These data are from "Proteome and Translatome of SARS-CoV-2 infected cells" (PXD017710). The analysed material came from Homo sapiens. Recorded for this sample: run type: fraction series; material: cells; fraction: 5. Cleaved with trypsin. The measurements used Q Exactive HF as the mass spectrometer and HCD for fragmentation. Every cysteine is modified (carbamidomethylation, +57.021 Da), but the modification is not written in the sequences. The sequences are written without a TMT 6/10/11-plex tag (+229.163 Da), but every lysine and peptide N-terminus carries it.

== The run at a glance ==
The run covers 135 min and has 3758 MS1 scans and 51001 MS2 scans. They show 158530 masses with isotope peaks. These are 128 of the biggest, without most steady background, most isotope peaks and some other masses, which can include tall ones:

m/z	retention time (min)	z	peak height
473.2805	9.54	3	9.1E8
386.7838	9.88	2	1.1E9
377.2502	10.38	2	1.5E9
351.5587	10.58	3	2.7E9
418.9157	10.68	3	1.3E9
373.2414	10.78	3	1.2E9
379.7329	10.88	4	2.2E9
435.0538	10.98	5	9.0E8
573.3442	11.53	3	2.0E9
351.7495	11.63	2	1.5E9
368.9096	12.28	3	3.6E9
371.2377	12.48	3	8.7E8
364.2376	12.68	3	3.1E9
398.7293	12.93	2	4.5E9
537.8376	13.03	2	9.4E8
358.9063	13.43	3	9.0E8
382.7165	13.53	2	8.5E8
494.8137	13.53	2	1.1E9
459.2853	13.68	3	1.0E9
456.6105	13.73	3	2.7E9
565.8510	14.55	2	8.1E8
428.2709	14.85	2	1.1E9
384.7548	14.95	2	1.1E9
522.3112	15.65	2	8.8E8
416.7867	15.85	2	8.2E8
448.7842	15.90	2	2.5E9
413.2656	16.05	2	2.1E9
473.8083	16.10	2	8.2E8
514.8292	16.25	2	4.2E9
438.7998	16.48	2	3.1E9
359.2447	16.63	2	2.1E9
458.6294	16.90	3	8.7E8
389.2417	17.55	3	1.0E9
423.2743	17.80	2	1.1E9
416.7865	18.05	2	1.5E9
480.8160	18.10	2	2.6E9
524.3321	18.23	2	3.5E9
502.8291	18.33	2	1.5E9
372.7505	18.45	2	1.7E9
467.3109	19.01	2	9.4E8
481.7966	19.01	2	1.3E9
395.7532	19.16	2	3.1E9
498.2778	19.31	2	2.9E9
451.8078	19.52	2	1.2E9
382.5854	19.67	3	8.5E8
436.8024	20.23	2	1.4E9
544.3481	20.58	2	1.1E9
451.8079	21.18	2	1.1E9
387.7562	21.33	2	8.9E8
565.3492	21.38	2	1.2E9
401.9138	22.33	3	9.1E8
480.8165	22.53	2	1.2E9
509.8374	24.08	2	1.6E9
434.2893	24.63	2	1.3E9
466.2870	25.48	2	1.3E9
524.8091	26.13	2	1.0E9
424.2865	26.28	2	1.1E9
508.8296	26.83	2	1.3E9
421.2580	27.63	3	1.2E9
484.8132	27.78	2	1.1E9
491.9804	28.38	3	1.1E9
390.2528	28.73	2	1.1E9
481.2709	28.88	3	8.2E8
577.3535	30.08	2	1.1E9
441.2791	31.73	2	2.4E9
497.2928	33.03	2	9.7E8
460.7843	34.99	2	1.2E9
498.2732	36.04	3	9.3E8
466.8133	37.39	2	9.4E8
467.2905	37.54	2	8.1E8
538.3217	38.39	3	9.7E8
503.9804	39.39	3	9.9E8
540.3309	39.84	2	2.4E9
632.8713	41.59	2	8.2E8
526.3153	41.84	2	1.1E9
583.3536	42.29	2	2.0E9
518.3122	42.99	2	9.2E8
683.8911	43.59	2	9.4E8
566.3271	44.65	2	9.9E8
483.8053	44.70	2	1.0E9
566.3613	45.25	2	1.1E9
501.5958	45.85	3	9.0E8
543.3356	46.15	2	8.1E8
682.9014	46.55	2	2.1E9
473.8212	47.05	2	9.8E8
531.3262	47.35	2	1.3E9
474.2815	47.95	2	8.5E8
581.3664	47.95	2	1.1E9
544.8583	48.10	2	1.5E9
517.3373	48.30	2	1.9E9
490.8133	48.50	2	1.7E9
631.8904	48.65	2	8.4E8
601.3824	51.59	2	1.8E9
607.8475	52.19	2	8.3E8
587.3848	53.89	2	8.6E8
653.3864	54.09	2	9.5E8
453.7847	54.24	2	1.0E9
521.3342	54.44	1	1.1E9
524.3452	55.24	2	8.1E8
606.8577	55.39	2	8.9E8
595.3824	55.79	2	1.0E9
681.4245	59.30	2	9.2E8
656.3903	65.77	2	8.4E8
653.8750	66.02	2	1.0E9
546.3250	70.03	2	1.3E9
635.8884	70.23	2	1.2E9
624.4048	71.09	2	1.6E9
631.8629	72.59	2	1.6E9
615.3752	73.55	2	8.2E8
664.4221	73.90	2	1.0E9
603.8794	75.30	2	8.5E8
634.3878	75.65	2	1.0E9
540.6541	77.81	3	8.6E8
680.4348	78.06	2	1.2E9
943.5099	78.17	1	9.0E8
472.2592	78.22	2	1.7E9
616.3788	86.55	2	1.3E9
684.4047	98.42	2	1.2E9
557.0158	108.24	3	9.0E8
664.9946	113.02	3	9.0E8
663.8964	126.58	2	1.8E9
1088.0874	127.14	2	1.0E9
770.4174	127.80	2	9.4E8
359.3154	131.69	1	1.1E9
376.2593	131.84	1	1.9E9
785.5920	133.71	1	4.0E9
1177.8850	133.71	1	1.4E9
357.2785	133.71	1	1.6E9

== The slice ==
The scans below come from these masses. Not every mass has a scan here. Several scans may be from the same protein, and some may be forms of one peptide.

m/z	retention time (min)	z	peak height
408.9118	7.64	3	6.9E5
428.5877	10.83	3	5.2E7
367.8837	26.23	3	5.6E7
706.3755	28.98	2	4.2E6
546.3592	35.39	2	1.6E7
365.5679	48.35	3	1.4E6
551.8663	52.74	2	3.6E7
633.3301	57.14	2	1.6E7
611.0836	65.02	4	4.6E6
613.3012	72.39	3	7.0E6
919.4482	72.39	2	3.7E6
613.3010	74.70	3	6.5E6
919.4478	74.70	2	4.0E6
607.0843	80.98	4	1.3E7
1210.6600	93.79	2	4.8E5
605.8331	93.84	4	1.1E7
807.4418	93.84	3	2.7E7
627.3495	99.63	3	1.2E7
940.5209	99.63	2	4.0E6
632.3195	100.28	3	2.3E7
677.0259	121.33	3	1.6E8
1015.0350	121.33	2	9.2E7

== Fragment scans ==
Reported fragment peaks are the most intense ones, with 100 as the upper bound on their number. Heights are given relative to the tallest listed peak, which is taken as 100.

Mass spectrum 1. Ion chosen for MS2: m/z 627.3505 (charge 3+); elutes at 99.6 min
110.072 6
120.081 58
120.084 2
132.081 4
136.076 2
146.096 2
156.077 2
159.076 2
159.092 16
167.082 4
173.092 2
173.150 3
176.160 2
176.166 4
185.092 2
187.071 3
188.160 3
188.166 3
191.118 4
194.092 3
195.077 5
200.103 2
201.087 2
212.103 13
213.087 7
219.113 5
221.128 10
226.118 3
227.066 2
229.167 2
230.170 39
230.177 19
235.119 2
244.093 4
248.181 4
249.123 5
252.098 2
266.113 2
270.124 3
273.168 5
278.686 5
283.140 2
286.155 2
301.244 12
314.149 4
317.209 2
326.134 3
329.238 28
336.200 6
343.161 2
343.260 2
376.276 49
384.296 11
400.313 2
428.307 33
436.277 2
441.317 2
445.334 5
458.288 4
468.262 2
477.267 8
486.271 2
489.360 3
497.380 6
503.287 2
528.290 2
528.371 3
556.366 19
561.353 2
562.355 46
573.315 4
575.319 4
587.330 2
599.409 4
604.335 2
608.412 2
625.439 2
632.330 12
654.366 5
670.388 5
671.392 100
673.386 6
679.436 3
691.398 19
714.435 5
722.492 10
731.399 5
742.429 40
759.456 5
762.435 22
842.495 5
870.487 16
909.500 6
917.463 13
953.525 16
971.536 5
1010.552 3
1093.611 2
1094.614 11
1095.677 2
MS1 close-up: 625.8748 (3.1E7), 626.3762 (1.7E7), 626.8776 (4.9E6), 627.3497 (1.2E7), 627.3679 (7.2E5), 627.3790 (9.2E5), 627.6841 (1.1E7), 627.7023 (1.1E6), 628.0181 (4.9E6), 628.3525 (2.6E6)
Candidates: {"VVQDAQTFAEWK": "very strong, 99%"}
Protein: Alpha-N-acetylgalactosaminidase (NAGA, P17050)
Matched peaks:
120.08: imm F
159.08: int. DA-CO
159.09: imm W
173.09: int. AE-CO
187.07: int. DA
191.12: int. FA-CO
200.10: int. AQ
201.09: int. AE
219.11: int. FA
221.13: int. TF-CO
230.17: intact tag
244.09: int. QD
249.12: int. TF
273.17: y2-NH3^2
301.24: a1
329.24: b1
343.16: int. VQD
376.28: y1
400.31: a2
428.31: b2
528.37: a3
556.37: b3
562.36: y2
654.37: b4-NH3
671.39: b4
673.39: y3-H2O
691.40: y3
714.44: a5
742.43: b5
762.44: y4
842.50: a6
870.49: b6
909.50: y5
953.53: b7-H2O
971.54: b7
1010.55: y6

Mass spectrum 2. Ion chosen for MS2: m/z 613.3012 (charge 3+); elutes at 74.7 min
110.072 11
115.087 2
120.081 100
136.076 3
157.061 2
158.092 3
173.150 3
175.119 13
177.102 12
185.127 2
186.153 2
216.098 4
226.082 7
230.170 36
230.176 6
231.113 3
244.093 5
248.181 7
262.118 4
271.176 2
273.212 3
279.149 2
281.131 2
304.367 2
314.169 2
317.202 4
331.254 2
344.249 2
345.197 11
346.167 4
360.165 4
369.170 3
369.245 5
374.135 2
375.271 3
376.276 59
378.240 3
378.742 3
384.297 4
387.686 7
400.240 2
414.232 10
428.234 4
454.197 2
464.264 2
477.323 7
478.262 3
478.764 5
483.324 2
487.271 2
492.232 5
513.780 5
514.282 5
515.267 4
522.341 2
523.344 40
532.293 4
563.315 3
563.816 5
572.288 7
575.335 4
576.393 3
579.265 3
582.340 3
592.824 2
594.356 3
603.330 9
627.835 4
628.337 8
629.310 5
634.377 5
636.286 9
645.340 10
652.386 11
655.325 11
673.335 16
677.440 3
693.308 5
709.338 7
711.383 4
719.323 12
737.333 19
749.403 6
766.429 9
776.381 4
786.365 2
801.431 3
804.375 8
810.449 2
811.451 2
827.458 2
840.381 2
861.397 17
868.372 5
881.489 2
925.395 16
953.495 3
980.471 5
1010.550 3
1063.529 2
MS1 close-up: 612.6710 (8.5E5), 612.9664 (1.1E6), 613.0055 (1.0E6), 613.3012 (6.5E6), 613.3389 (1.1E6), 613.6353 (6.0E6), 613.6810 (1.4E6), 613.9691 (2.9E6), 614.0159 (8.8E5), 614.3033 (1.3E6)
Candidates: {"DM(+15.99)SGTMGFNEFK": "very strong, 99%"}
Protein: Sorcin (SRI, P30626)
Matched peaks:
120.08: imm F
216.10: int. NE-CO
226.08: int. NE-H2O
230.17: intact tag
244.09: int. NE
262.12: int. FN
317.20: a1
345.20: b1
376.28: y1
428.23: b2-CH4SO
492.23: b2
515.27: b3-CH4SO
523.34: y2
572.29: b4-CH4SO
579.27: b3
634.38: y3-H2O
636.29: b4
652.39: y3
673.34: b5-CH4SO
709.34: a5
719.32: b5-H2O
737.33: b5
749.40: y4-NH3
766.43: y4
804.38: b6-CH4SO
840.38: a6
861.40: b7-CH4SO
868.37: b6
925.40: b7
953.50: y6-NH3
Probable second peptide in the scan: RPQTDQAVEFFIR, 3+, precursor 612.67. Ions: y1 175.12, b2 483.32, y4 582.34, y5 711.38, y6 810.45, b5 827.46, y7 881.49

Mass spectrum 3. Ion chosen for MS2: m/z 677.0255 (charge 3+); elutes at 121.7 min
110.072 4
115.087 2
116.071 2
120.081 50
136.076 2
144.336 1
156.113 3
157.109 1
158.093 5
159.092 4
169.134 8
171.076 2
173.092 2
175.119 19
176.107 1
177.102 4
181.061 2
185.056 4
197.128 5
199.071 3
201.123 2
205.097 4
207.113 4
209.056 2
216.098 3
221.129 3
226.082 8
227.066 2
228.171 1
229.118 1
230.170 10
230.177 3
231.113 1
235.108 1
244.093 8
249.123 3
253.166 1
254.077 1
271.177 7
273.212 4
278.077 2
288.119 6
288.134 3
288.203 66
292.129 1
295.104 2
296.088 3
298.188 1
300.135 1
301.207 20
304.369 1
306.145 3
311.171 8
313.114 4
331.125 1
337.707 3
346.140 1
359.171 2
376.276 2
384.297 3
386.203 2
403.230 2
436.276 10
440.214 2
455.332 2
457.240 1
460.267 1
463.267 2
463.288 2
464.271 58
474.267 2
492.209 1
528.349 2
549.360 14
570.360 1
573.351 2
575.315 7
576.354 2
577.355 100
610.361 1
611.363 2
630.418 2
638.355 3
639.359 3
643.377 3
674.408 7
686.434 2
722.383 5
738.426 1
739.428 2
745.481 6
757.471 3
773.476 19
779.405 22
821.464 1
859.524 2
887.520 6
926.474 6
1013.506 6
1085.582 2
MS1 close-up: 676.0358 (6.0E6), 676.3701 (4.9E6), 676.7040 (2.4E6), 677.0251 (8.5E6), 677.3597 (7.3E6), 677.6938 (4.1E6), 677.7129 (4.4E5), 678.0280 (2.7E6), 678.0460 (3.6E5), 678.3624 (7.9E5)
Candidates: {"AYLPVNESFGFTADLR": "very strong, 99%"}
Protein: Elongation factor 2 (EEF2, P13639)
Matched peaks:
120.08: imm F
136.08: imm Y
157.11: y1-H2O
158.09: y1-NH3
169.13: int. PV-CO
173.09: int. TA
175.12: y1
177.10: int. FG-CO
197.13: int. PV
201.12: int. DL-CO
205.10: int. FG
207.11: int. SF-CO
216.10: int. NE-CO
221.13: int. FT-CO
226.08: int. NE-H2O
229.12: int. DL
230.17: intact tag
231.11: int. FT-H2O
235.11: int. SF
244.09: int. NE
249.12: int. FT
271.18: y2-NH3
273.21: a1
288.12: int. TAD
288.13: int. GFT-H2O
288.20: y2
292.13: int. SFG
301.21: b1
306.15: int. GFT
311.17: int. PVN
313.11: int. NES-H2O
331.13: int. NES
386.20: y3-NH3
403.23: y3
436.28: a2
440.21: int. PVNE
457.24: y4-NH3
464.27: b2
474.27: y4
549.36: a3
575.32: y5
577.36: b3
674.41: b4
722.38: y6
745.48: a5
773.48: b5
779.41: y7
859.52: a6
887.52: b6
926.47: y8
1013.51: y9
1085.58: b8-H2O

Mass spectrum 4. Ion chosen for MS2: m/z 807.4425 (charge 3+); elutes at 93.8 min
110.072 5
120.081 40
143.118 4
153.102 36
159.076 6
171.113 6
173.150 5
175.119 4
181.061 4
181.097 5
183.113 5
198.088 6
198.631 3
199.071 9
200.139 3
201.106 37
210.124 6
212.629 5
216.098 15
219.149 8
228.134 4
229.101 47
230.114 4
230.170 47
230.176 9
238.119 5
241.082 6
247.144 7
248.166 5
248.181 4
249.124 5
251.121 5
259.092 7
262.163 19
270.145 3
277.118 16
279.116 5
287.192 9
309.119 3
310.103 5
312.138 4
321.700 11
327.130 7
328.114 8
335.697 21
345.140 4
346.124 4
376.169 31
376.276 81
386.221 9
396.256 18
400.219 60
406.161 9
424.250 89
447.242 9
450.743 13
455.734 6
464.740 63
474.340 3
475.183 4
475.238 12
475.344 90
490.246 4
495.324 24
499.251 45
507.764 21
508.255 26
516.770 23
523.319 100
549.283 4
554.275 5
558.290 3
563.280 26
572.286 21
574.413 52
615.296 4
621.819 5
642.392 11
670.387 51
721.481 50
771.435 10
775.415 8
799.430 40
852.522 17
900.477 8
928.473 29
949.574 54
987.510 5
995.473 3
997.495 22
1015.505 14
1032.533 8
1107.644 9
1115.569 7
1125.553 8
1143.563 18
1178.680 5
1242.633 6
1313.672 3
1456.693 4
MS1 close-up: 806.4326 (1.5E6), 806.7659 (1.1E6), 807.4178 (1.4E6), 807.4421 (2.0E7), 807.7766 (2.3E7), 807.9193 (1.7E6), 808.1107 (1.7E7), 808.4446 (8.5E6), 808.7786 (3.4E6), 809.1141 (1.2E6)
Candidates: {"GHVFEESQVAGTPMFVVK": "very strong, 99%"}
Protein: Elongation factor 2 (EEF2, P13639)
Matched peaks:
110.07: imm H
120.08: imm F
143.12: int. VA-CO
159.08: int. GT
171.11: int. VA
198.09: int. SQ-H2O
200.14: int. QV-CO
201.11: int. PM-CO
212.63: b2^2
216.10: int. SQ
219.15: int. VF-CO
228.13: int. QV
229.10: int. PM
230.11: int. AGT
230.17: intact tag
241.08: int. EE-H2O
247.14: int. VF
249.12: int. FE-CO
251.12: int. MF-CO
259.09: int. EE
262.16: b3^2
277.12: int. FE
279.12: int. MF
287.19: b1
327.13: int. ESQ-H2O
328.11: int. EES-H2O
335.70: b4^2
345.14: int. ESQ
346.12: int. EES
376.17: int. PMF
376.28: y1
396.26: a2
400.22: b5^2
406.16: int. FEE
424.25: b2
455.73: b6-H2O^2
464.74: b6^2
475.24: int. PMFV
475.34: y2
495.32: a3
499.25: b7-H2O^2
508.26: b7^2
523.32: b3
563.28: b8-H2O^2
572.29: b8^2
574.41: y3
621.82: b9^2
642.39: a4
670.39: b4
721.48: y4
771.44: a5
799.43: b5
852.52: y5
900.48: a6
928.47: b6
949.57: y6
987.51: a7
997.50: b7-H2O
1015.51: b7
1107.64: y8
1115.57: a8
1125.55: b8-H2O
1143.56: b8
1178.68: y9
1242.63: b9
1313.67: b10

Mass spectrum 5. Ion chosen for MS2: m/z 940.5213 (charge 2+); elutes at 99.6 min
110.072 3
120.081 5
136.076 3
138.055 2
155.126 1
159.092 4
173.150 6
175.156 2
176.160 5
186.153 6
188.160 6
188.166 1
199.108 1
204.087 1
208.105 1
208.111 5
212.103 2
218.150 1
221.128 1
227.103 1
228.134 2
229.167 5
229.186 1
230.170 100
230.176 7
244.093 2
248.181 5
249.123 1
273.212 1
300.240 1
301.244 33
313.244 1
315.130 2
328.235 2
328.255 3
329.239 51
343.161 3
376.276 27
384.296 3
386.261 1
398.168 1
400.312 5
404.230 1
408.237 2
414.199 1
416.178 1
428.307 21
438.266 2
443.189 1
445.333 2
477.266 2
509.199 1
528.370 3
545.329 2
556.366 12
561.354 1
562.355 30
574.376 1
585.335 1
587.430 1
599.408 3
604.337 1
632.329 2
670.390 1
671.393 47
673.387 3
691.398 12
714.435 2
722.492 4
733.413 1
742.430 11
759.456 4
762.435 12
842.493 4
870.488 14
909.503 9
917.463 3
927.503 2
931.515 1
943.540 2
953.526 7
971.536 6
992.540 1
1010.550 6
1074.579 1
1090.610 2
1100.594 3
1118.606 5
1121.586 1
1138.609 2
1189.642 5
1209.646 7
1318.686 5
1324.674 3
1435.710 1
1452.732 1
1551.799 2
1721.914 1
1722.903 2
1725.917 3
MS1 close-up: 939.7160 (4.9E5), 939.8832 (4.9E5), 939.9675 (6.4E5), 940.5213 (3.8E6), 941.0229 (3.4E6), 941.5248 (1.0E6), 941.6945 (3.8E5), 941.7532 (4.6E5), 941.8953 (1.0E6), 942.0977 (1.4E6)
The same neutral mass as scan 1, in a different charge state and at about the same time. The peaks in common include that scan's b6, b7, y1, y2, y3, y4, y5 and y6.
Candidates: {"VVQDAQTFAEWK": "very strong, 99%"}
Protein: Alpha-N-acetylgalactosaminidase (NAGA, P17050)
Matched peaks:
120.08: imm F
159.09: imm W
221.13: int. TF-CO
228.13: int. VQ
230.17: intact tag
244.09: int. QD
249.12: int. TF
301.24: a1
315.13: int. QDA
329.24: b1
343.16: int. VQD
376.28: y1
400.31: a2
414.20: int. VQDA
416.18: int. DAQT
428.31: b2
443.19: int. QDAQ
528.37: a3
545.33: y2-NH3
556.37: b3
562.36: y2
671.39: b4
673.39: y3-H2O
691.40: y3
714.44: a5
742.43: b5
762.44: y4
842.49: a6
870.49: b6
909.50: y5
931.52: parent-H2O^2
943.54: a7
953.53: b7-H2O
971.54: b7
992.54: y6-H2O
1010.55: y6
1090.61: a8
1100.59: b8-H2O
1118.61: b8
1121.59: y7-NH3
1138.61: y7
1189.64: b9
1209.65: y8
1318.69: b10
1324.67: y9
1435.71: y10-NH3
1452.73: y10
1551.80: y11

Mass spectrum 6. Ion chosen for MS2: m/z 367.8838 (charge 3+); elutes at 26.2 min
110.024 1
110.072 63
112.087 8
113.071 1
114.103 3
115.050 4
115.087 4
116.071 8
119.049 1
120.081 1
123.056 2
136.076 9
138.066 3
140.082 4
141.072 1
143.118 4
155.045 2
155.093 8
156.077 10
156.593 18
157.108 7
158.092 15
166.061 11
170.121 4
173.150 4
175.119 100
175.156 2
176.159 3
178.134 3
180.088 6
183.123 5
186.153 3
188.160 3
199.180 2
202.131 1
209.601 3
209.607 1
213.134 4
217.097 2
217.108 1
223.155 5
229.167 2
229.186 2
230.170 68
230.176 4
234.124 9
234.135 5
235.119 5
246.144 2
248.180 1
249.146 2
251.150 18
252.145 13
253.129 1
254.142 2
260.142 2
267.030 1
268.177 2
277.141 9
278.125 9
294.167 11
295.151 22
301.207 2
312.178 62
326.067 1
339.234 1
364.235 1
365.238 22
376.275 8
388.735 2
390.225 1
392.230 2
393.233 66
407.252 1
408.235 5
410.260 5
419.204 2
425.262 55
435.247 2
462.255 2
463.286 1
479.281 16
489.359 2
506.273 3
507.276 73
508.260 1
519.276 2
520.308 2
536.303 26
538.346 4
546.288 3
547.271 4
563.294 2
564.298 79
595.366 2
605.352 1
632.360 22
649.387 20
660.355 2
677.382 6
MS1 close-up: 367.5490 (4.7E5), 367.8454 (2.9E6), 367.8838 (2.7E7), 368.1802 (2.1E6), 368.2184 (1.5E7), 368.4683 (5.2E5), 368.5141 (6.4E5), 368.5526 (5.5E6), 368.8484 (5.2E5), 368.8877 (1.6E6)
Candidates: {"YNGLIHR": "very strong, 99%"}
Protein: Large ribosomal subunit protein eL28 (RPL28, P46779)
Matched peaks:
110.07: imm H
112.09: imm R-NH3
136.08: imm Y
156.59: y2^2
157.11: y1-H2O
158.09: y1-NH3
175.12: y1
213.13: y3^2
223.16: int. IH-CO
230.17: intact tag
251.15: int. IH
294.17: y2-H2O
295.15: y2-NH3
312.18: y2
364.24: int. LIH
365.24: a1
393.23: b1
407.25: y3-H2O
408.24: y3-NH3
425.26: y3
479.28: a2
507.28: b2
536.30: a3
538.35: y4
546.29: b3-H2O
547.27: b3-NH3
564.30: b3
595.37: y5
649.39: a4
660.36: b4-NH3
677.38: b4

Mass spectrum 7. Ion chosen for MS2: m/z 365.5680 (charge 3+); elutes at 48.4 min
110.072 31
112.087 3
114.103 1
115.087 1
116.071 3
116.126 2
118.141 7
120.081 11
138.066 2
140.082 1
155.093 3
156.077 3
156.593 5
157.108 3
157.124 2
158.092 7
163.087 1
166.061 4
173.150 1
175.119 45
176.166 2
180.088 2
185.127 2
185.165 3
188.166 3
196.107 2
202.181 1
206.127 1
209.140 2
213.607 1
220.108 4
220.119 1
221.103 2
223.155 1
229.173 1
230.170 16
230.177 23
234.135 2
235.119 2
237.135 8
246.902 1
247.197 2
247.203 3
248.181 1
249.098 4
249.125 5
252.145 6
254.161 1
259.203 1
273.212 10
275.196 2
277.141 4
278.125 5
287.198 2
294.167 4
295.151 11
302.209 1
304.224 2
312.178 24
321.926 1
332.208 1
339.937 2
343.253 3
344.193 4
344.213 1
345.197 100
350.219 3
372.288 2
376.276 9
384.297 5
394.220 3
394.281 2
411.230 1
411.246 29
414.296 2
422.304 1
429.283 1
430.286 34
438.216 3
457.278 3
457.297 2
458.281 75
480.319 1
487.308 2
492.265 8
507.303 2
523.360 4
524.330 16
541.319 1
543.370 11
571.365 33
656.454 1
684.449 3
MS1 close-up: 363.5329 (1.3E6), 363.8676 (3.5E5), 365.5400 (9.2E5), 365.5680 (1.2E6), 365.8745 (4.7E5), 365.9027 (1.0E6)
Candidates: {"DLLLVHR": "weak, 50%", "DILLVHR": "weak, 50%"}
The I/L forms fit the peaks equally well.
Protein: E3 ubiquitin-protein ligase HACE1 (HACE1, Q8IYU2) (or a close relative)
Matched peaks, taking the likeliest candidate:
110.07: imm H
112.09: imm R-NH3
156.59: y2^2
157.11: y1-H2O
158.09: y1-NH3
175.12: y1
206.13: y3^2
209.14: int. VH-CO
230.17: intact tag
237.14: int. VH
294.17: y2-H2O
295.15: y2-NH3
312.18: y2
345.20: b1
350.22: int. LVH
394.22: y3-NH3
411.25: y3
430.29: a2
458.28: b2
507.30: y4-NH3
524.33: y4
543.37: a3
571.37: b3
656.45: a4
684.45: b4

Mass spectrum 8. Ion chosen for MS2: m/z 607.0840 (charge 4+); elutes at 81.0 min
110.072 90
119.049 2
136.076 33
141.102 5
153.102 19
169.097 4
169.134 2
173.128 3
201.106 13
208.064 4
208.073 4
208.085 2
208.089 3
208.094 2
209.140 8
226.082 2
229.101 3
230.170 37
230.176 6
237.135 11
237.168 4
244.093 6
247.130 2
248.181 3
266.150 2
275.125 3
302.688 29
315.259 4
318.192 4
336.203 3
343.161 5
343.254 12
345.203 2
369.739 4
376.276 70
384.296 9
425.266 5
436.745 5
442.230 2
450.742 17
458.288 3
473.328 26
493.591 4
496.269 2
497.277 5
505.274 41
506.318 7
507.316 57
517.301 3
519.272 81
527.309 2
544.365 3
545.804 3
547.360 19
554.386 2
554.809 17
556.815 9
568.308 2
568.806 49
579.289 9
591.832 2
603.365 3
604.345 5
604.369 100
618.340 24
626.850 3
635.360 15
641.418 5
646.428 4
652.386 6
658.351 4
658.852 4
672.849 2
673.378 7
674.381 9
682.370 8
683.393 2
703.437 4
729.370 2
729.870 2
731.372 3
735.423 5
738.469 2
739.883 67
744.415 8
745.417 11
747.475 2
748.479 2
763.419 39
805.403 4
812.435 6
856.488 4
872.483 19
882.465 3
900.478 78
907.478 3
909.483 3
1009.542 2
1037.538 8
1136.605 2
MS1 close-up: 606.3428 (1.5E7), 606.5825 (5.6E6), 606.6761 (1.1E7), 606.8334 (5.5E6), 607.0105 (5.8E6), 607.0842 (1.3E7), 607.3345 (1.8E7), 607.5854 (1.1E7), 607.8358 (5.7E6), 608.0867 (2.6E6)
Candidates: {"LYEQHHVVQDMLVPMK": "very strong, 99%"}
Protein: Delta(24)-sterol reductase (DHCR24, Q15392)
Matched peaks:
110.07: imm H
136.08: imm Y
201.11: int. PM-CO
209.14: int. HV-CO
229.10: int. PM
230.17: intact tag
237.14: int. HV
244.09: int. QD
247.13: int. HH-CO
275.13: int. HH
302.69: y3^2
315.26: a1
336.20: int. HVV
343.16: int. VQD
343.25: b1
376.28: y1
442.23: b5-NH3^2
450.74: b5^2
493.59: b10^3
506.32: b2
507.32: y2
519.27: b6^2
568.81: b7^2
604.37: y3
618.34: b8^2
635.36: b3
682.37: b9^2
703.44: y4
731.37: b10-NH3^2
735.42: a4
739.88: b10^2
763.42: b4
805.40: b11^2
872.48: a5
882.47: b5-H2O
900.48: b5
1009.54: a6
1037.54: b6
1136.61: b7

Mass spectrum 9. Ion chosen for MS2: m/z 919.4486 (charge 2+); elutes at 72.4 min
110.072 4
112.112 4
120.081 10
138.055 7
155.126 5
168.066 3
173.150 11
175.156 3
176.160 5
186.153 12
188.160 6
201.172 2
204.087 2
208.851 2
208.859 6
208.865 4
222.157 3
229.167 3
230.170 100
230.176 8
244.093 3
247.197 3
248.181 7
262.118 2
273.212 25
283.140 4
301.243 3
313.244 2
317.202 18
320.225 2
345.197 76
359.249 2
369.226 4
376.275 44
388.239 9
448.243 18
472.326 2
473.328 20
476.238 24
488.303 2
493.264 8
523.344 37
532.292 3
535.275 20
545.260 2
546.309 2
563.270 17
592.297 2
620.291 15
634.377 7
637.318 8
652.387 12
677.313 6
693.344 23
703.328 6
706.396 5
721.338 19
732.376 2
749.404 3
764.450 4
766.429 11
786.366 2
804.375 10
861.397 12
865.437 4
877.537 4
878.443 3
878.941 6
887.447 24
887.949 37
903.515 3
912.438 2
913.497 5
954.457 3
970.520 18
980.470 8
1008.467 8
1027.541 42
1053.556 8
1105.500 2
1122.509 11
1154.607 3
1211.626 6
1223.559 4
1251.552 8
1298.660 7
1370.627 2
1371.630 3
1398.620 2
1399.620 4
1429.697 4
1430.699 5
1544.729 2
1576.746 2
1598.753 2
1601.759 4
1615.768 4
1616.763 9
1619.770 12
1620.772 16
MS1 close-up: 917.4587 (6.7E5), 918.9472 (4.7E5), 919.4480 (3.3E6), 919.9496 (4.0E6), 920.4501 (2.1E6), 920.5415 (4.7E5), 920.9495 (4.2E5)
Same neutral mass as scan 2, at another charge, but 2 min earlier. A modification may sit on another residue here, which would move the fragments between the two sites. Shared peaks include scan 2's b1, y1, y2, y3 and y4.
Candidates: {"DMSGTM(+15.99)GFNEFK": "very strong, 99%"}
Protein: Sorcin (SRI, P30626)
Matched peaks:
120.08: imm F
230.17: intact tag
317.20: a1
345.20: b1
359.25: y1-NH3
376.28: y1
448.24: a2
476.24: b2
523.34: y2
535.28: a3
545.26: b3-H2O
563.27: b3
592.30: a4
620.29: b4
634.38: y3-H2O
652.39: y3
693.34: a5
703.33: b5-H2O
721.34: b5
749.40: y4-NH3
766.43: y4
804.38: b6-CH4SO
861.40: b7-CH4SO
887.45: parent-CH4SO^2
887.95: parent-CH4SO^2 M+1
913.50: y5
970.52: y6
1008.47: b8-CH4SO
1053.56: y7-CH4SO
1122.51: b9-CH4SO
1154.61: y8-CH4SO
1211.63: y9-CH4SO
1251.55: b10-CH4SO
1298.66: y10-CH4SO
1398.62: b11-CH4SO
1429.70: y11-CH4SO
1430.70: y11-CH4SO M+1

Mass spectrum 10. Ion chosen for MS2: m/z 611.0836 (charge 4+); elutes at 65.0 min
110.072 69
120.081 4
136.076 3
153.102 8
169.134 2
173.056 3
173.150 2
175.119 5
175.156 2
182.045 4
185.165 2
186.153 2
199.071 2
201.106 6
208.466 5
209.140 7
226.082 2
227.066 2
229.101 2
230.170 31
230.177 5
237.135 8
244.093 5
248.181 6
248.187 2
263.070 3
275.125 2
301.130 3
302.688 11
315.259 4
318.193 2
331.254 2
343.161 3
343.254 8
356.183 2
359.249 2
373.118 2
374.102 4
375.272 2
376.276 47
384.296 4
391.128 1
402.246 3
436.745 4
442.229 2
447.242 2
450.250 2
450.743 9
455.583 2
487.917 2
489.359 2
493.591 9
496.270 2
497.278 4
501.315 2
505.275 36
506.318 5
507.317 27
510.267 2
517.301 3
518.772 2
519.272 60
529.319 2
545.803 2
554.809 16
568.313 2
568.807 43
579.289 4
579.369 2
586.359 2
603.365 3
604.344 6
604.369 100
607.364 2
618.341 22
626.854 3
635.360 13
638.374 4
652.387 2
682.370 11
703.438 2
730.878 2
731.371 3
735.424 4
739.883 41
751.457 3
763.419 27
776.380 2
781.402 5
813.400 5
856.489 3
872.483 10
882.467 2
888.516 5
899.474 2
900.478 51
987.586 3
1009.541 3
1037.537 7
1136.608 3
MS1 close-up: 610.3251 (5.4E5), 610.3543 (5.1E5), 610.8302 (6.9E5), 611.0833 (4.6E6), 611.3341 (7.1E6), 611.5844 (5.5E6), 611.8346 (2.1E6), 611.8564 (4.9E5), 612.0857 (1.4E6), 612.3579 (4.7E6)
Relative to scan 8, this peptide measures about 16.00 Da heavier. Shared peaks include scan 8's b9^2, b10^2, b10^3, y1, y2, y3, y3^2 and y4. Moved by the same mass, divided by the ion's charge: scan 8's b11^2 to 813.40.
Candidates: {"LYEQHHVVQDM(+15.99)LVPMK": "very strong, 99%"}
Protein: Delta(24)-sterol reductase (DHCR24, Q15392)
Matched peaks:
110.07: imm H
136.08: imm Y
201.11: int. PM-CO
209.14: int. HV-CO
229.10: int. PM
230.17: intact tag
237.14: int. HV
244.09: int. QD
263.07: int. DM(+15.99)
275.13: int. HH
302.69: y3^2
315.26: a1
343.16: int. VQD
343.25: b1
359.25: y1-NH3
376.28: y1
391.13: int. QDM(+15.99)
442.23: b5-NH3^2
450.74: b5^2
493.59: b10^3
506.32: b2
507.32: y2
510.27: b6-H2O^2
519.27: b6^2
568.81: b7^2
586.36: y3-H2O
604.37: y3
607.36: a3
618.34: b8^2
635.36: b3
682.37: b9^2
703.44: y4
730.88: b10-H2O^2
731.37: b10-NH3^2
735.42: a4
739.88: b10^2
763.42: b4
813.40: b11^2
872.48: a5
882.47: b5-H2O
900.48: b5
1009.54: a6
1037.54: b6
1136.61: b7

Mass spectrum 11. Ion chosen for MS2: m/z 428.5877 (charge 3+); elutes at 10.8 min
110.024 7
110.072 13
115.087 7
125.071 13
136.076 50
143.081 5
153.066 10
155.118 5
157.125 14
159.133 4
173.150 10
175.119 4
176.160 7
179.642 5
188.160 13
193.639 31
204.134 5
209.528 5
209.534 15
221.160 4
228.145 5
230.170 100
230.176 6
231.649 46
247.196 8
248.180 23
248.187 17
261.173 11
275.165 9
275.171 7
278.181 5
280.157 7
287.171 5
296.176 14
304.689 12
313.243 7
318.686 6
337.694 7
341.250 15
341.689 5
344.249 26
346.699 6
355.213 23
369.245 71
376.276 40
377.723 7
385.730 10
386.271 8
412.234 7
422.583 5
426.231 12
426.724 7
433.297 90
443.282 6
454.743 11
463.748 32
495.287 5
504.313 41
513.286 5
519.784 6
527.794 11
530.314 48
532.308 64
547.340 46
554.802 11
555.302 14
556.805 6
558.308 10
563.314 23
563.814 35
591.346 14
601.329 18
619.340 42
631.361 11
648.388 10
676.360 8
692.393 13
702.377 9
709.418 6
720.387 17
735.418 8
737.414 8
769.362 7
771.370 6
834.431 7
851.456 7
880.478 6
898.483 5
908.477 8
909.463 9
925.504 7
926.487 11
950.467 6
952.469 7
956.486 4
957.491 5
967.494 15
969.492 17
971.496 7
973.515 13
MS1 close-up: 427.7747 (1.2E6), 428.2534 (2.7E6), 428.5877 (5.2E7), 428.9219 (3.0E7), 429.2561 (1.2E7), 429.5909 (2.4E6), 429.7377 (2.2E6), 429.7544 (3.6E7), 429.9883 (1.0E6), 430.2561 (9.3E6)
Candidates: {"RYSTNGK": "very strong, 99%"}
Protein: Sorcin (SRI, P30626)
Matched peaks:
136.08: imm Y
193.64: b1^2
230.17: intact tag
275.17: b2^2
318.69: b3^2
376.28: y1
386.27: b1
422.58: parent-H2O^3
426.23: b5^2
433.30: y2
454.74: b6^2
530.31: y3-NH3
532.31: b2-NH3
547.34: y3
619.34: b3-NH3
631.36: y4-NH3
648.39: y4
709.42: a4
720.39: b4-NH3
735.42: y5
737.41: b4
834.43: b5-NH3
851.46: b5
880.48: y6-H2O
898.48: y6
908.48: b6

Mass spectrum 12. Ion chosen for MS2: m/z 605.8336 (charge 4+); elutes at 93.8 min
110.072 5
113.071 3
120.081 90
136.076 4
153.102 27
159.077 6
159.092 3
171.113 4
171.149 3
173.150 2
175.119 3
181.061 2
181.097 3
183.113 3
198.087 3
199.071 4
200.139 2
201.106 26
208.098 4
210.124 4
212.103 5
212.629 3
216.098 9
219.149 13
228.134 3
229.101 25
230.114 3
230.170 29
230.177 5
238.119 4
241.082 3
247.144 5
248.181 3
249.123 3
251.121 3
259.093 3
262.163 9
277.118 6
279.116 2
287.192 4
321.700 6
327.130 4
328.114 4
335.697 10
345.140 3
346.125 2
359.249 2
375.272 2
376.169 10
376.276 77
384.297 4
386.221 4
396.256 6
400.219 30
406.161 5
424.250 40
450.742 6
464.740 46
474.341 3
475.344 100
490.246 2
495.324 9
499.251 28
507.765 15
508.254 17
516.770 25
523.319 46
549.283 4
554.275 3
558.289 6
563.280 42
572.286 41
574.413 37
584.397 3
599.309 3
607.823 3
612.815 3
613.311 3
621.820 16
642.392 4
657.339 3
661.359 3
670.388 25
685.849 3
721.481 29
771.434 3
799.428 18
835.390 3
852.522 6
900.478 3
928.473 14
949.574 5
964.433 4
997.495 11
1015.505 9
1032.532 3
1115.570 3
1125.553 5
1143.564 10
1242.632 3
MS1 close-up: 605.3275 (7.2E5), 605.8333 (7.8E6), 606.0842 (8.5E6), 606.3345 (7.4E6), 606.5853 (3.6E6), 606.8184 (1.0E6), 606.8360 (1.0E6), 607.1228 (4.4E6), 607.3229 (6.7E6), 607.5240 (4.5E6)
The same neutral mass as scan 4, in a different charge state and at about the same time. The peaks in common include scan 4's b9, b9^2, y1, y2, y3, y4, y5 and y6.
Candidates: {"GHVFEESQVAGTPMFVVK": "very strong, 99%"}
Protein: Elongation factor 2 (EEF2, P13639)
Matched peaks:
110.07: imm H
120.08: imm F
159.08: int. GT
171.11: int. VA
198.09: int. SQ-H2O
200.14: int. QV-CO
201.11: int. PM-CO
212.10: int. AGT-H2O
212.63: b2^2
216.10: int. SQ
219.15: int. VF-CO
228.13: int. QV
229.10: int. PM
230.11: int. AGT
230.17: intact tag
241.08: int. EE-H2O
247.14: int. VF
249.12: int. FE-CO
251.12: int. MF-CO
259.09: int. EE
262.16: b3^2
277.12: int. FE
279.12: int. MF
287.19: b1
327.13: int. ESQ-H2O
328.11: int. EES-H2O
335.70: b4^2
345.14: int. ESQ
346.13: int. EES
359.25: y1-NH3
376.17: int. PMF
376.28: y1
396.26: a2
400.22: b5^2
406.16: int. FEE
424.25: b2
464.74: b6^2
475.34: y2
495.32: a3
499.25: b7-H2O^2
508.25: b7^2
523.32: b3
563.28: b8-H2O^2
572.29: b8^2
574.41: y3
612.82: b9-H2O^2
613.31: b9-NH3^2
621.82: b9^2
642.39: a4
657.34: b10^2
670.39: b4
685.85: b11^2
721.48: y4
771.43: a5
799.43: b5
852.52: y5
900.48: a6
928.47: b6
949.57: y6
997.50: b7-H2O
1015.51: b7
1115.57: a8
1125.55: b8-H2O
1143.56: b8
1242.63: b9

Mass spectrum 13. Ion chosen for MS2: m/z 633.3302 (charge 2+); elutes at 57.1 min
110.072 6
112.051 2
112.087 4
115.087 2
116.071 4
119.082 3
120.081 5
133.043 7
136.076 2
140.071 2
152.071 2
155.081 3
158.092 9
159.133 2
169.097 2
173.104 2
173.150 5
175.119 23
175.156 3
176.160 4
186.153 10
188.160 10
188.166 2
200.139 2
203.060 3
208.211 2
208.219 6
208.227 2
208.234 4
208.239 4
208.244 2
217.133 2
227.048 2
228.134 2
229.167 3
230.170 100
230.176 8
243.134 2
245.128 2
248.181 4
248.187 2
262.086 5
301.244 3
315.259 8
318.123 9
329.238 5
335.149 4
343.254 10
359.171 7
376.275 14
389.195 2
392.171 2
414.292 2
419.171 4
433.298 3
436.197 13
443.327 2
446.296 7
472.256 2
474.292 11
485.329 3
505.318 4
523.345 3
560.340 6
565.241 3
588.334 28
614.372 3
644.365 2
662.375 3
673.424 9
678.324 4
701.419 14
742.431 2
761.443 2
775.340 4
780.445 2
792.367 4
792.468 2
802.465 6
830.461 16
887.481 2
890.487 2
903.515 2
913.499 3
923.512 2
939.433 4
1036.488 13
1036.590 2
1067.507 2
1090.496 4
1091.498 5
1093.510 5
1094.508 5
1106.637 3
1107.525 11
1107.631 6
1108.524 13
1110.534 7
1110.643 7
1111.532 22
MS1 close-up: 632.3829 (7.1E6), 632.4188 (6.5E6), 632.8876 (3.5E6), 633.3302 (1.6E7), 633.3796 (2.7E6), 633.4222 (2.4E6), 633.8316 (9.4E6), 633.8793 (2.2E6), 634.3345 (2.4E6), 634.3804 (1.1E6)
Candidates: {"PFNLETCR": "very strong, 99%"}
Protein: Sorcin (SRI, P30626)
Matched peaks:
112.09: imm R-NH3
120.08: imm F
133.04: imm C(cam)
158.09: y1-NH3
175.12: y1
230.17: intact tag
318.12: y2-NH3
335.15: y2
419.17: y3-NH3
436.20: y3
446.30: a2
474.29: b2
560.34: a3
565.24: y4
588.33: b3
673.42: a4
678.32: y5
701.42: b4
775.34: y6-NH3
792.37: y6
802.47: a5
830.46: b5
913.50: b6-H2O
939.43: y7

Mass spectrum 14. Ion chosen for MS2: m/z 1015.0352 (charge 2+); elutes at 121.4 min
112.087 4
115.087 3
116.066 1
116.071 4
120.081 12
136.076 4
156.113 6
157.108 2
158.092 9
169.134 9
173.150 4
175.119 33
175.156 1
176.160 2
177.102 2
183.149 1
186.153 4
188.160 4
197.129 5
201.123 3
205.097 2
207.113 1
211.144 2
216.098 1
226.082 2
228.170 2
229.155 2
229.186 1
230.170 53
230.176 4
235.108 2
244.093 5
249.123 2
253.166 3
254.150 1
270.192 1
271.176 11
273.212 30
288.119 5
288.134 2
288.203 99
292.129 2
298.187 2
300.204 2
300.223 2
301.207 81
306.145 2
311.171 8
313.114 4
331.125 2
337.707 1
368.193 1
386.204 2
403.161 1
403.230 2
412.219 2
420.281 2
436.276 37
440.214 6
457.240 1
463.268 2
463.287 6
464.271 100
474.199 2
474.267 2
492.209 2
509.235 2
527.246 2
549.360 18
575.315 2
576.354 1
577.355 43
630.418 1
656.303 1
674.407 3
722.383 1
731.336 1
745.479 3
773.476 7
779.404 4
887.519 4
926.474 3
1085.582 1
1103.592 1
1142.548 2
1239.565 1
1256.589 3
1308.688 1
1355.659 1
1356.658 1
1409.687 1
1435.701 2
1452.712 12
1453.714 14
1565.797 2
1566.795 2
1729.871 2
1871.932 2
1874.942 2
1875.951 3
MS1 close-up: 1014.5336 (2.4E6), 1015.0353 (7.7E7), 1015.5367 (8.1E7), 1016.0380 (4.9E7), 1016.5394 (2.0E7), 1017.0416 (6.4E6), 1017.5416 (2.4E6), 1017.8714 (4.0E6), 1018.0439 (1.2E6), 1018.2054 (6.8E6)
The same neutral mass as scan 3, at another charge and at about the same time. The peaks in common include scan 3's y1, y2, y3, y4, y5, y6, y7 and y8.
Candidates: {"AYLPVNESFGFTADLR": "very strong, 99%"}
Protein: Elongation factor 2 (EEF2, P13639)
Matched peaks:
112.09: imm R-NH3
120.08: imm F
136.08: imm Y
157.11: y1-H2O
158.09: y1-NH3
169.13: int. PV-CO
175.12: y1
177.10: int. FG-CO
183.15: int. LP-CO
197.13: int. PV
205.10: int. FG
207.11: int. SF-CO
211.14: int. LP
216.10: int. NE-CO
226.08: int. NE-H2O
230.17: intact tag
235.11: int. SF
244.09: int. NE
249.12: int. FT
270.19: y2-H2O
271.18: y2-NH3
273.21: a1
288.12: int. TAD
288.13: int. GFT-H2O
288.20: y2
292.13: int. SFG
301.21: b1
306.15: int. GFT
311.17: int. PVN
313.11: int. NES-H2O
331.13: int. NES
386.20: y3-NH3
403.23: y3
436.28: a2
440.21: int. PVNE
457.24: y4-NH3
464.27: b2
474.27: y4
527.25: int. PVNES
549.36: a3
575.32: y5
577.36: b3
674.41: b4
722.38: y6
745.48: a5
773.48: b5
779.40: y7
887.52: b6
926.47: y8
1085.58: b8-H2O
1103.59: b8
1142.55: y10
1239.57: y11-NH3
1256.59: y11
1355.66: y12
1356.66: y12 M+1
1452.71: y13
1453.71: y13 M+1
1565.80: y14
1566.80: y14 M+1

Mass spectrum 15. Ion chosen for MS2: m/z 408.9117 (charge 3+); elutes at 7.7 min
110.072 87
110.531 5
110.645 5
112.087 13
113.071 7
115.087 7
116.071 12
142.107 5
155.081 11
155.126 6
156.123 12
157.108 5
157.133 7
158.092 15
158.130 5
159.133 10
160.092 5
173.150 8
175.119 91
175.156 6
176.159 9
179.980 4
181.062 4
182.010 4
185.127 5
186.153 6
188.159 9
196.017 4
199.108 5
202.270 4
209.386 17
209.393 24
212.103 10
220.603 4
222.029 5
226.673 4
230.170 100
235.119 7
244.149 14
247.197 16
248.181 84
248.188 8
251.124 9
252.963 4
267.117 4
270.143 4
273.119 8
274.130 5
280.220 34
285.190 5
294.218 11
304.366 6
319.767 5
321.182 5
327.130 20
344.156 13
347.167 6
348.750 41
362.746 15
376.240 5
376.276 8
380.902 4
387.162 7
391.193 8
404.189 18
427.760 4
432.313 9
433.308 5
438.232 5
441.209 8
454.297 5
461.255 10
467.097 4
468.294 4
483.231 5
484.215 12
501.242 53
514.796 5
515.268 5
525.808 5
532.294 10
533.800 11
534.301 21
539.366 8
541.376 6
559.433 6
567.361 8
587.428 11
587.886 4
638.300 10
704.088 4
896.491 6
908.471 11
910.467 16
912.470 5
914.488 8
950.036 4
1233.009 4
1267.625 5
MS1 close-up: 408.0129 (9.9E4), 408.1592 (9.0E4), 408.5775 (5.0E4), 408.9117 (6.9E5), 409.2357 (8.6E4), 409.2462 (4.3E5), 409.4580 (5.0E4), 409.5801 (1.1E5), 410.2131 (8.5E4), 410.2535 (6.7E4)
Candidates: {"KHPGGDR": "very strong, 99%"}
Protein: La-related protein 1B (LARP1B, Q659C4)
Matched peaks:
110.07: imm H
112.09: imm R-NH3
157.11: y1-H2O
158.09: y1-NH3
175.12: y1
212.10: int. PGG
230.17: intact tag
251.12: y5^2
273.12: y2-NH3
294.22: b1^2
327.13: int. PGGD
347.17: y3
362.75: b2^2
387.16: y4-NH3
404.19: y4
468.29: b5^2
483.23: y5-H2O
484.22: y5-NH3
501.24: y5
525.81: b6^2
559.43: a1
587.43: b1
638.30: y6

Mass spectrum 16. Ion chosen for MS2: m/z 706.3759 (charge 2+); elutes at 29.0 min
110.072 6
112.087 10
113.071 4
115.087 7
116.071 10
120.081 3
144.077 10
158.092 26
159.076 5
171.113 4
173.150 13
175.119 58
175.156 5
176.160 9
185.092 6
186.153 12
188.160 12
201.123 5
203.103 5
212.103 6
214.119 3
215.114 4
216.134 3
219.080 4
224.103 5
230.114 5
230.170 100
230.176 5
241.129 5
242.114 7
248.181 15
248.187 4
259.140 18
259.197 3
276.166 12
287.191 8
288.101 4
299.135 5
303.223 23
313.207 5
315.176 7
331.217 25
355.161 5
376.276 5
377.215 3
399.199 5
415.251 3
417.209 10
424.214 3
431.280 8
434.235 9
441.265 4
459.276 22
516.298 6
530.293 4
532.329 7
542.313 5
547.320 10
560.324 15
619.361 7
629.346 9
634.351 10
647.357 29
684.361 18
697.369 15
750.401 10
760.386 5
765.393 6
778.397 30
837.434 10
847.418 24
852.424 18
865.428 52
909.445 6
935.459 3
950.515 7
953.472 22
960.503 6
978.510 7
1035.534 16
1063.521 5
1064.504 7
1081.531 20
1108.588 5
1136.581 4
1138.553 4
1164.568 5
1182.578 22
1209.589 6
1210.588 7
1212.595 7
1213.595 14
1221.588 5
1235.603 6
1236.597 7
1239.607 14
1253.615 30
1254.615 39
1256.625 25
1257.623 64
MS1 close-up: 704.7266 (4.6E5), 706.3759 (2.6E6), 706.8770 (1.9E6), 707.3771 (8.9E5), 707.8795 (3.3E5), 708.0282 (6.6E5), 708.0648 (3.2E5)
Candidates: {"TQTSMSLGTTR": "very strong, 99%"}
Protein: Mixed lineage kinase domain-like protein (MLKL, Q8NB16)
Matched peaks:
112.09: imm R-NH3
158.09: y1-NH3
159.08: int. GT
171.11: int. LG
175.12: y1
185.09: int. TT-H2O
201.12: int. SL
203.10: int. TT
212.10: int. QT-H2O
219.08: int. SM
230.11: int. QT
230.17: intact tag
259.14: y2-NH3
276.17: y2
303.22: a1
331.22: b1
377.22: y3
417.21: y4-NH3
431.28: a2
434.24: y4
441.27: b2-H2O
459.28: b2
530.29: y5-NH3
532.33: a3
542.31: b3-H2O
547.32: y5
560.32: b3
619.36: a4
629.35: b4-H2O
634.35: y6
647.36: b4
697.37: parent-H2O^2
750.40: a5
760.39: b5-H2O
765.39: y7
778.40: b5
837.43: a6
847.42: b6-H2O
852.42: y8
865.43: b6
935.46: y9-H2O
950.52: a7
953.47: y9
960.50: b7-H2O
978.51: b7
1035.53: b8
1063.52: y10-H2O
1064.50: y10-NH3
1081.53: y10
1108.59: a9
1136.58: b9

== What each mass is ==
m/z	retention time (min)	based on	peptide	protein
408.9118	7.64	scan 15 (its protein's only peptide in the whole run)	KHPGGDR	LARP1B (rests on one peptide)
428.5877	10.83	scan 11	RYSTNGK	SRI
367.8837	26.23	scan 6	YNGLIHR	RPL28
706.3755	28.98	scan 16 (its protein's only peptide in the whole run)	TQTSMSLGTTR	MLKL (rests on one peptide)
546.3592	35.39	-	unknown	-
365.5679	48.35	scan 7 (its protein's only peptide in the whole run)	DLLLVHR (I or L uncertain)	HACE1 (or a close relative) (rests on one peptide)
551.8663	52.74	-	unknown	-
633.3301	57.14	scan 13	PFNLETCR	SRI
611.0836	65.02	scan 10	LYEQHHVVQDM(+15.99)LVPMK	DHCR24
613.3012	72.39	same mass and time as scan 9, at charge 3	DMSGTM(+15.99)GFNEFK	SRI
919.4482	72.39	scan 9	DMSGTM(+15.99)GFNEFK	SRI
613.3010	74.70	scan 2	DM(+15.99)SGTMGFNEFK	SRI
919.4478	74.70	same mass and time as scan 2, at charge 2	DM(+15.99)SGTMGFNEFK	SRI
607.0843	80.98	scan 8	LYEQHHVVQDMLVPMK	DHCR24
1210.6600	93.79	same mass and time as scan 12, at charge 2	GHVFEESQVAGTPMFVVK	EEF2
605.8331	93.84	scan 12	GHVFEESQVAGTPMFVVK	EEF2
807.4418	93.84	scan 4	GHVFEESQVAGTPMFVVK	EEF2
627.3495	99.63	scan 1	VVQDAQTFAEWK	NAGA
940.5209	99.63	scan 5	VVQDAQTFAEWK	NAGA
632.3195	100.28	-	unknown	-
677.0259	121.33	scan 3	AYLPVNESFGFTADLR	EEF2
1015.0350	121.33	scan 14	AYLPVNESFGFTADLR	EEF2

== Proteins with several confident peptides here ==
- Scans 2, 9, 11 and 13: 3 peptides of Sorcin (SRI, P30626). These scans cover residues 69-76, 85-96 and 147-153 of its 198 residues.
- Scans 3, 4, 12 and 14: 2 peptides of Elongation factor 2 (EEF2, P13639). These scans cover residues 768-801 of its 858 residues.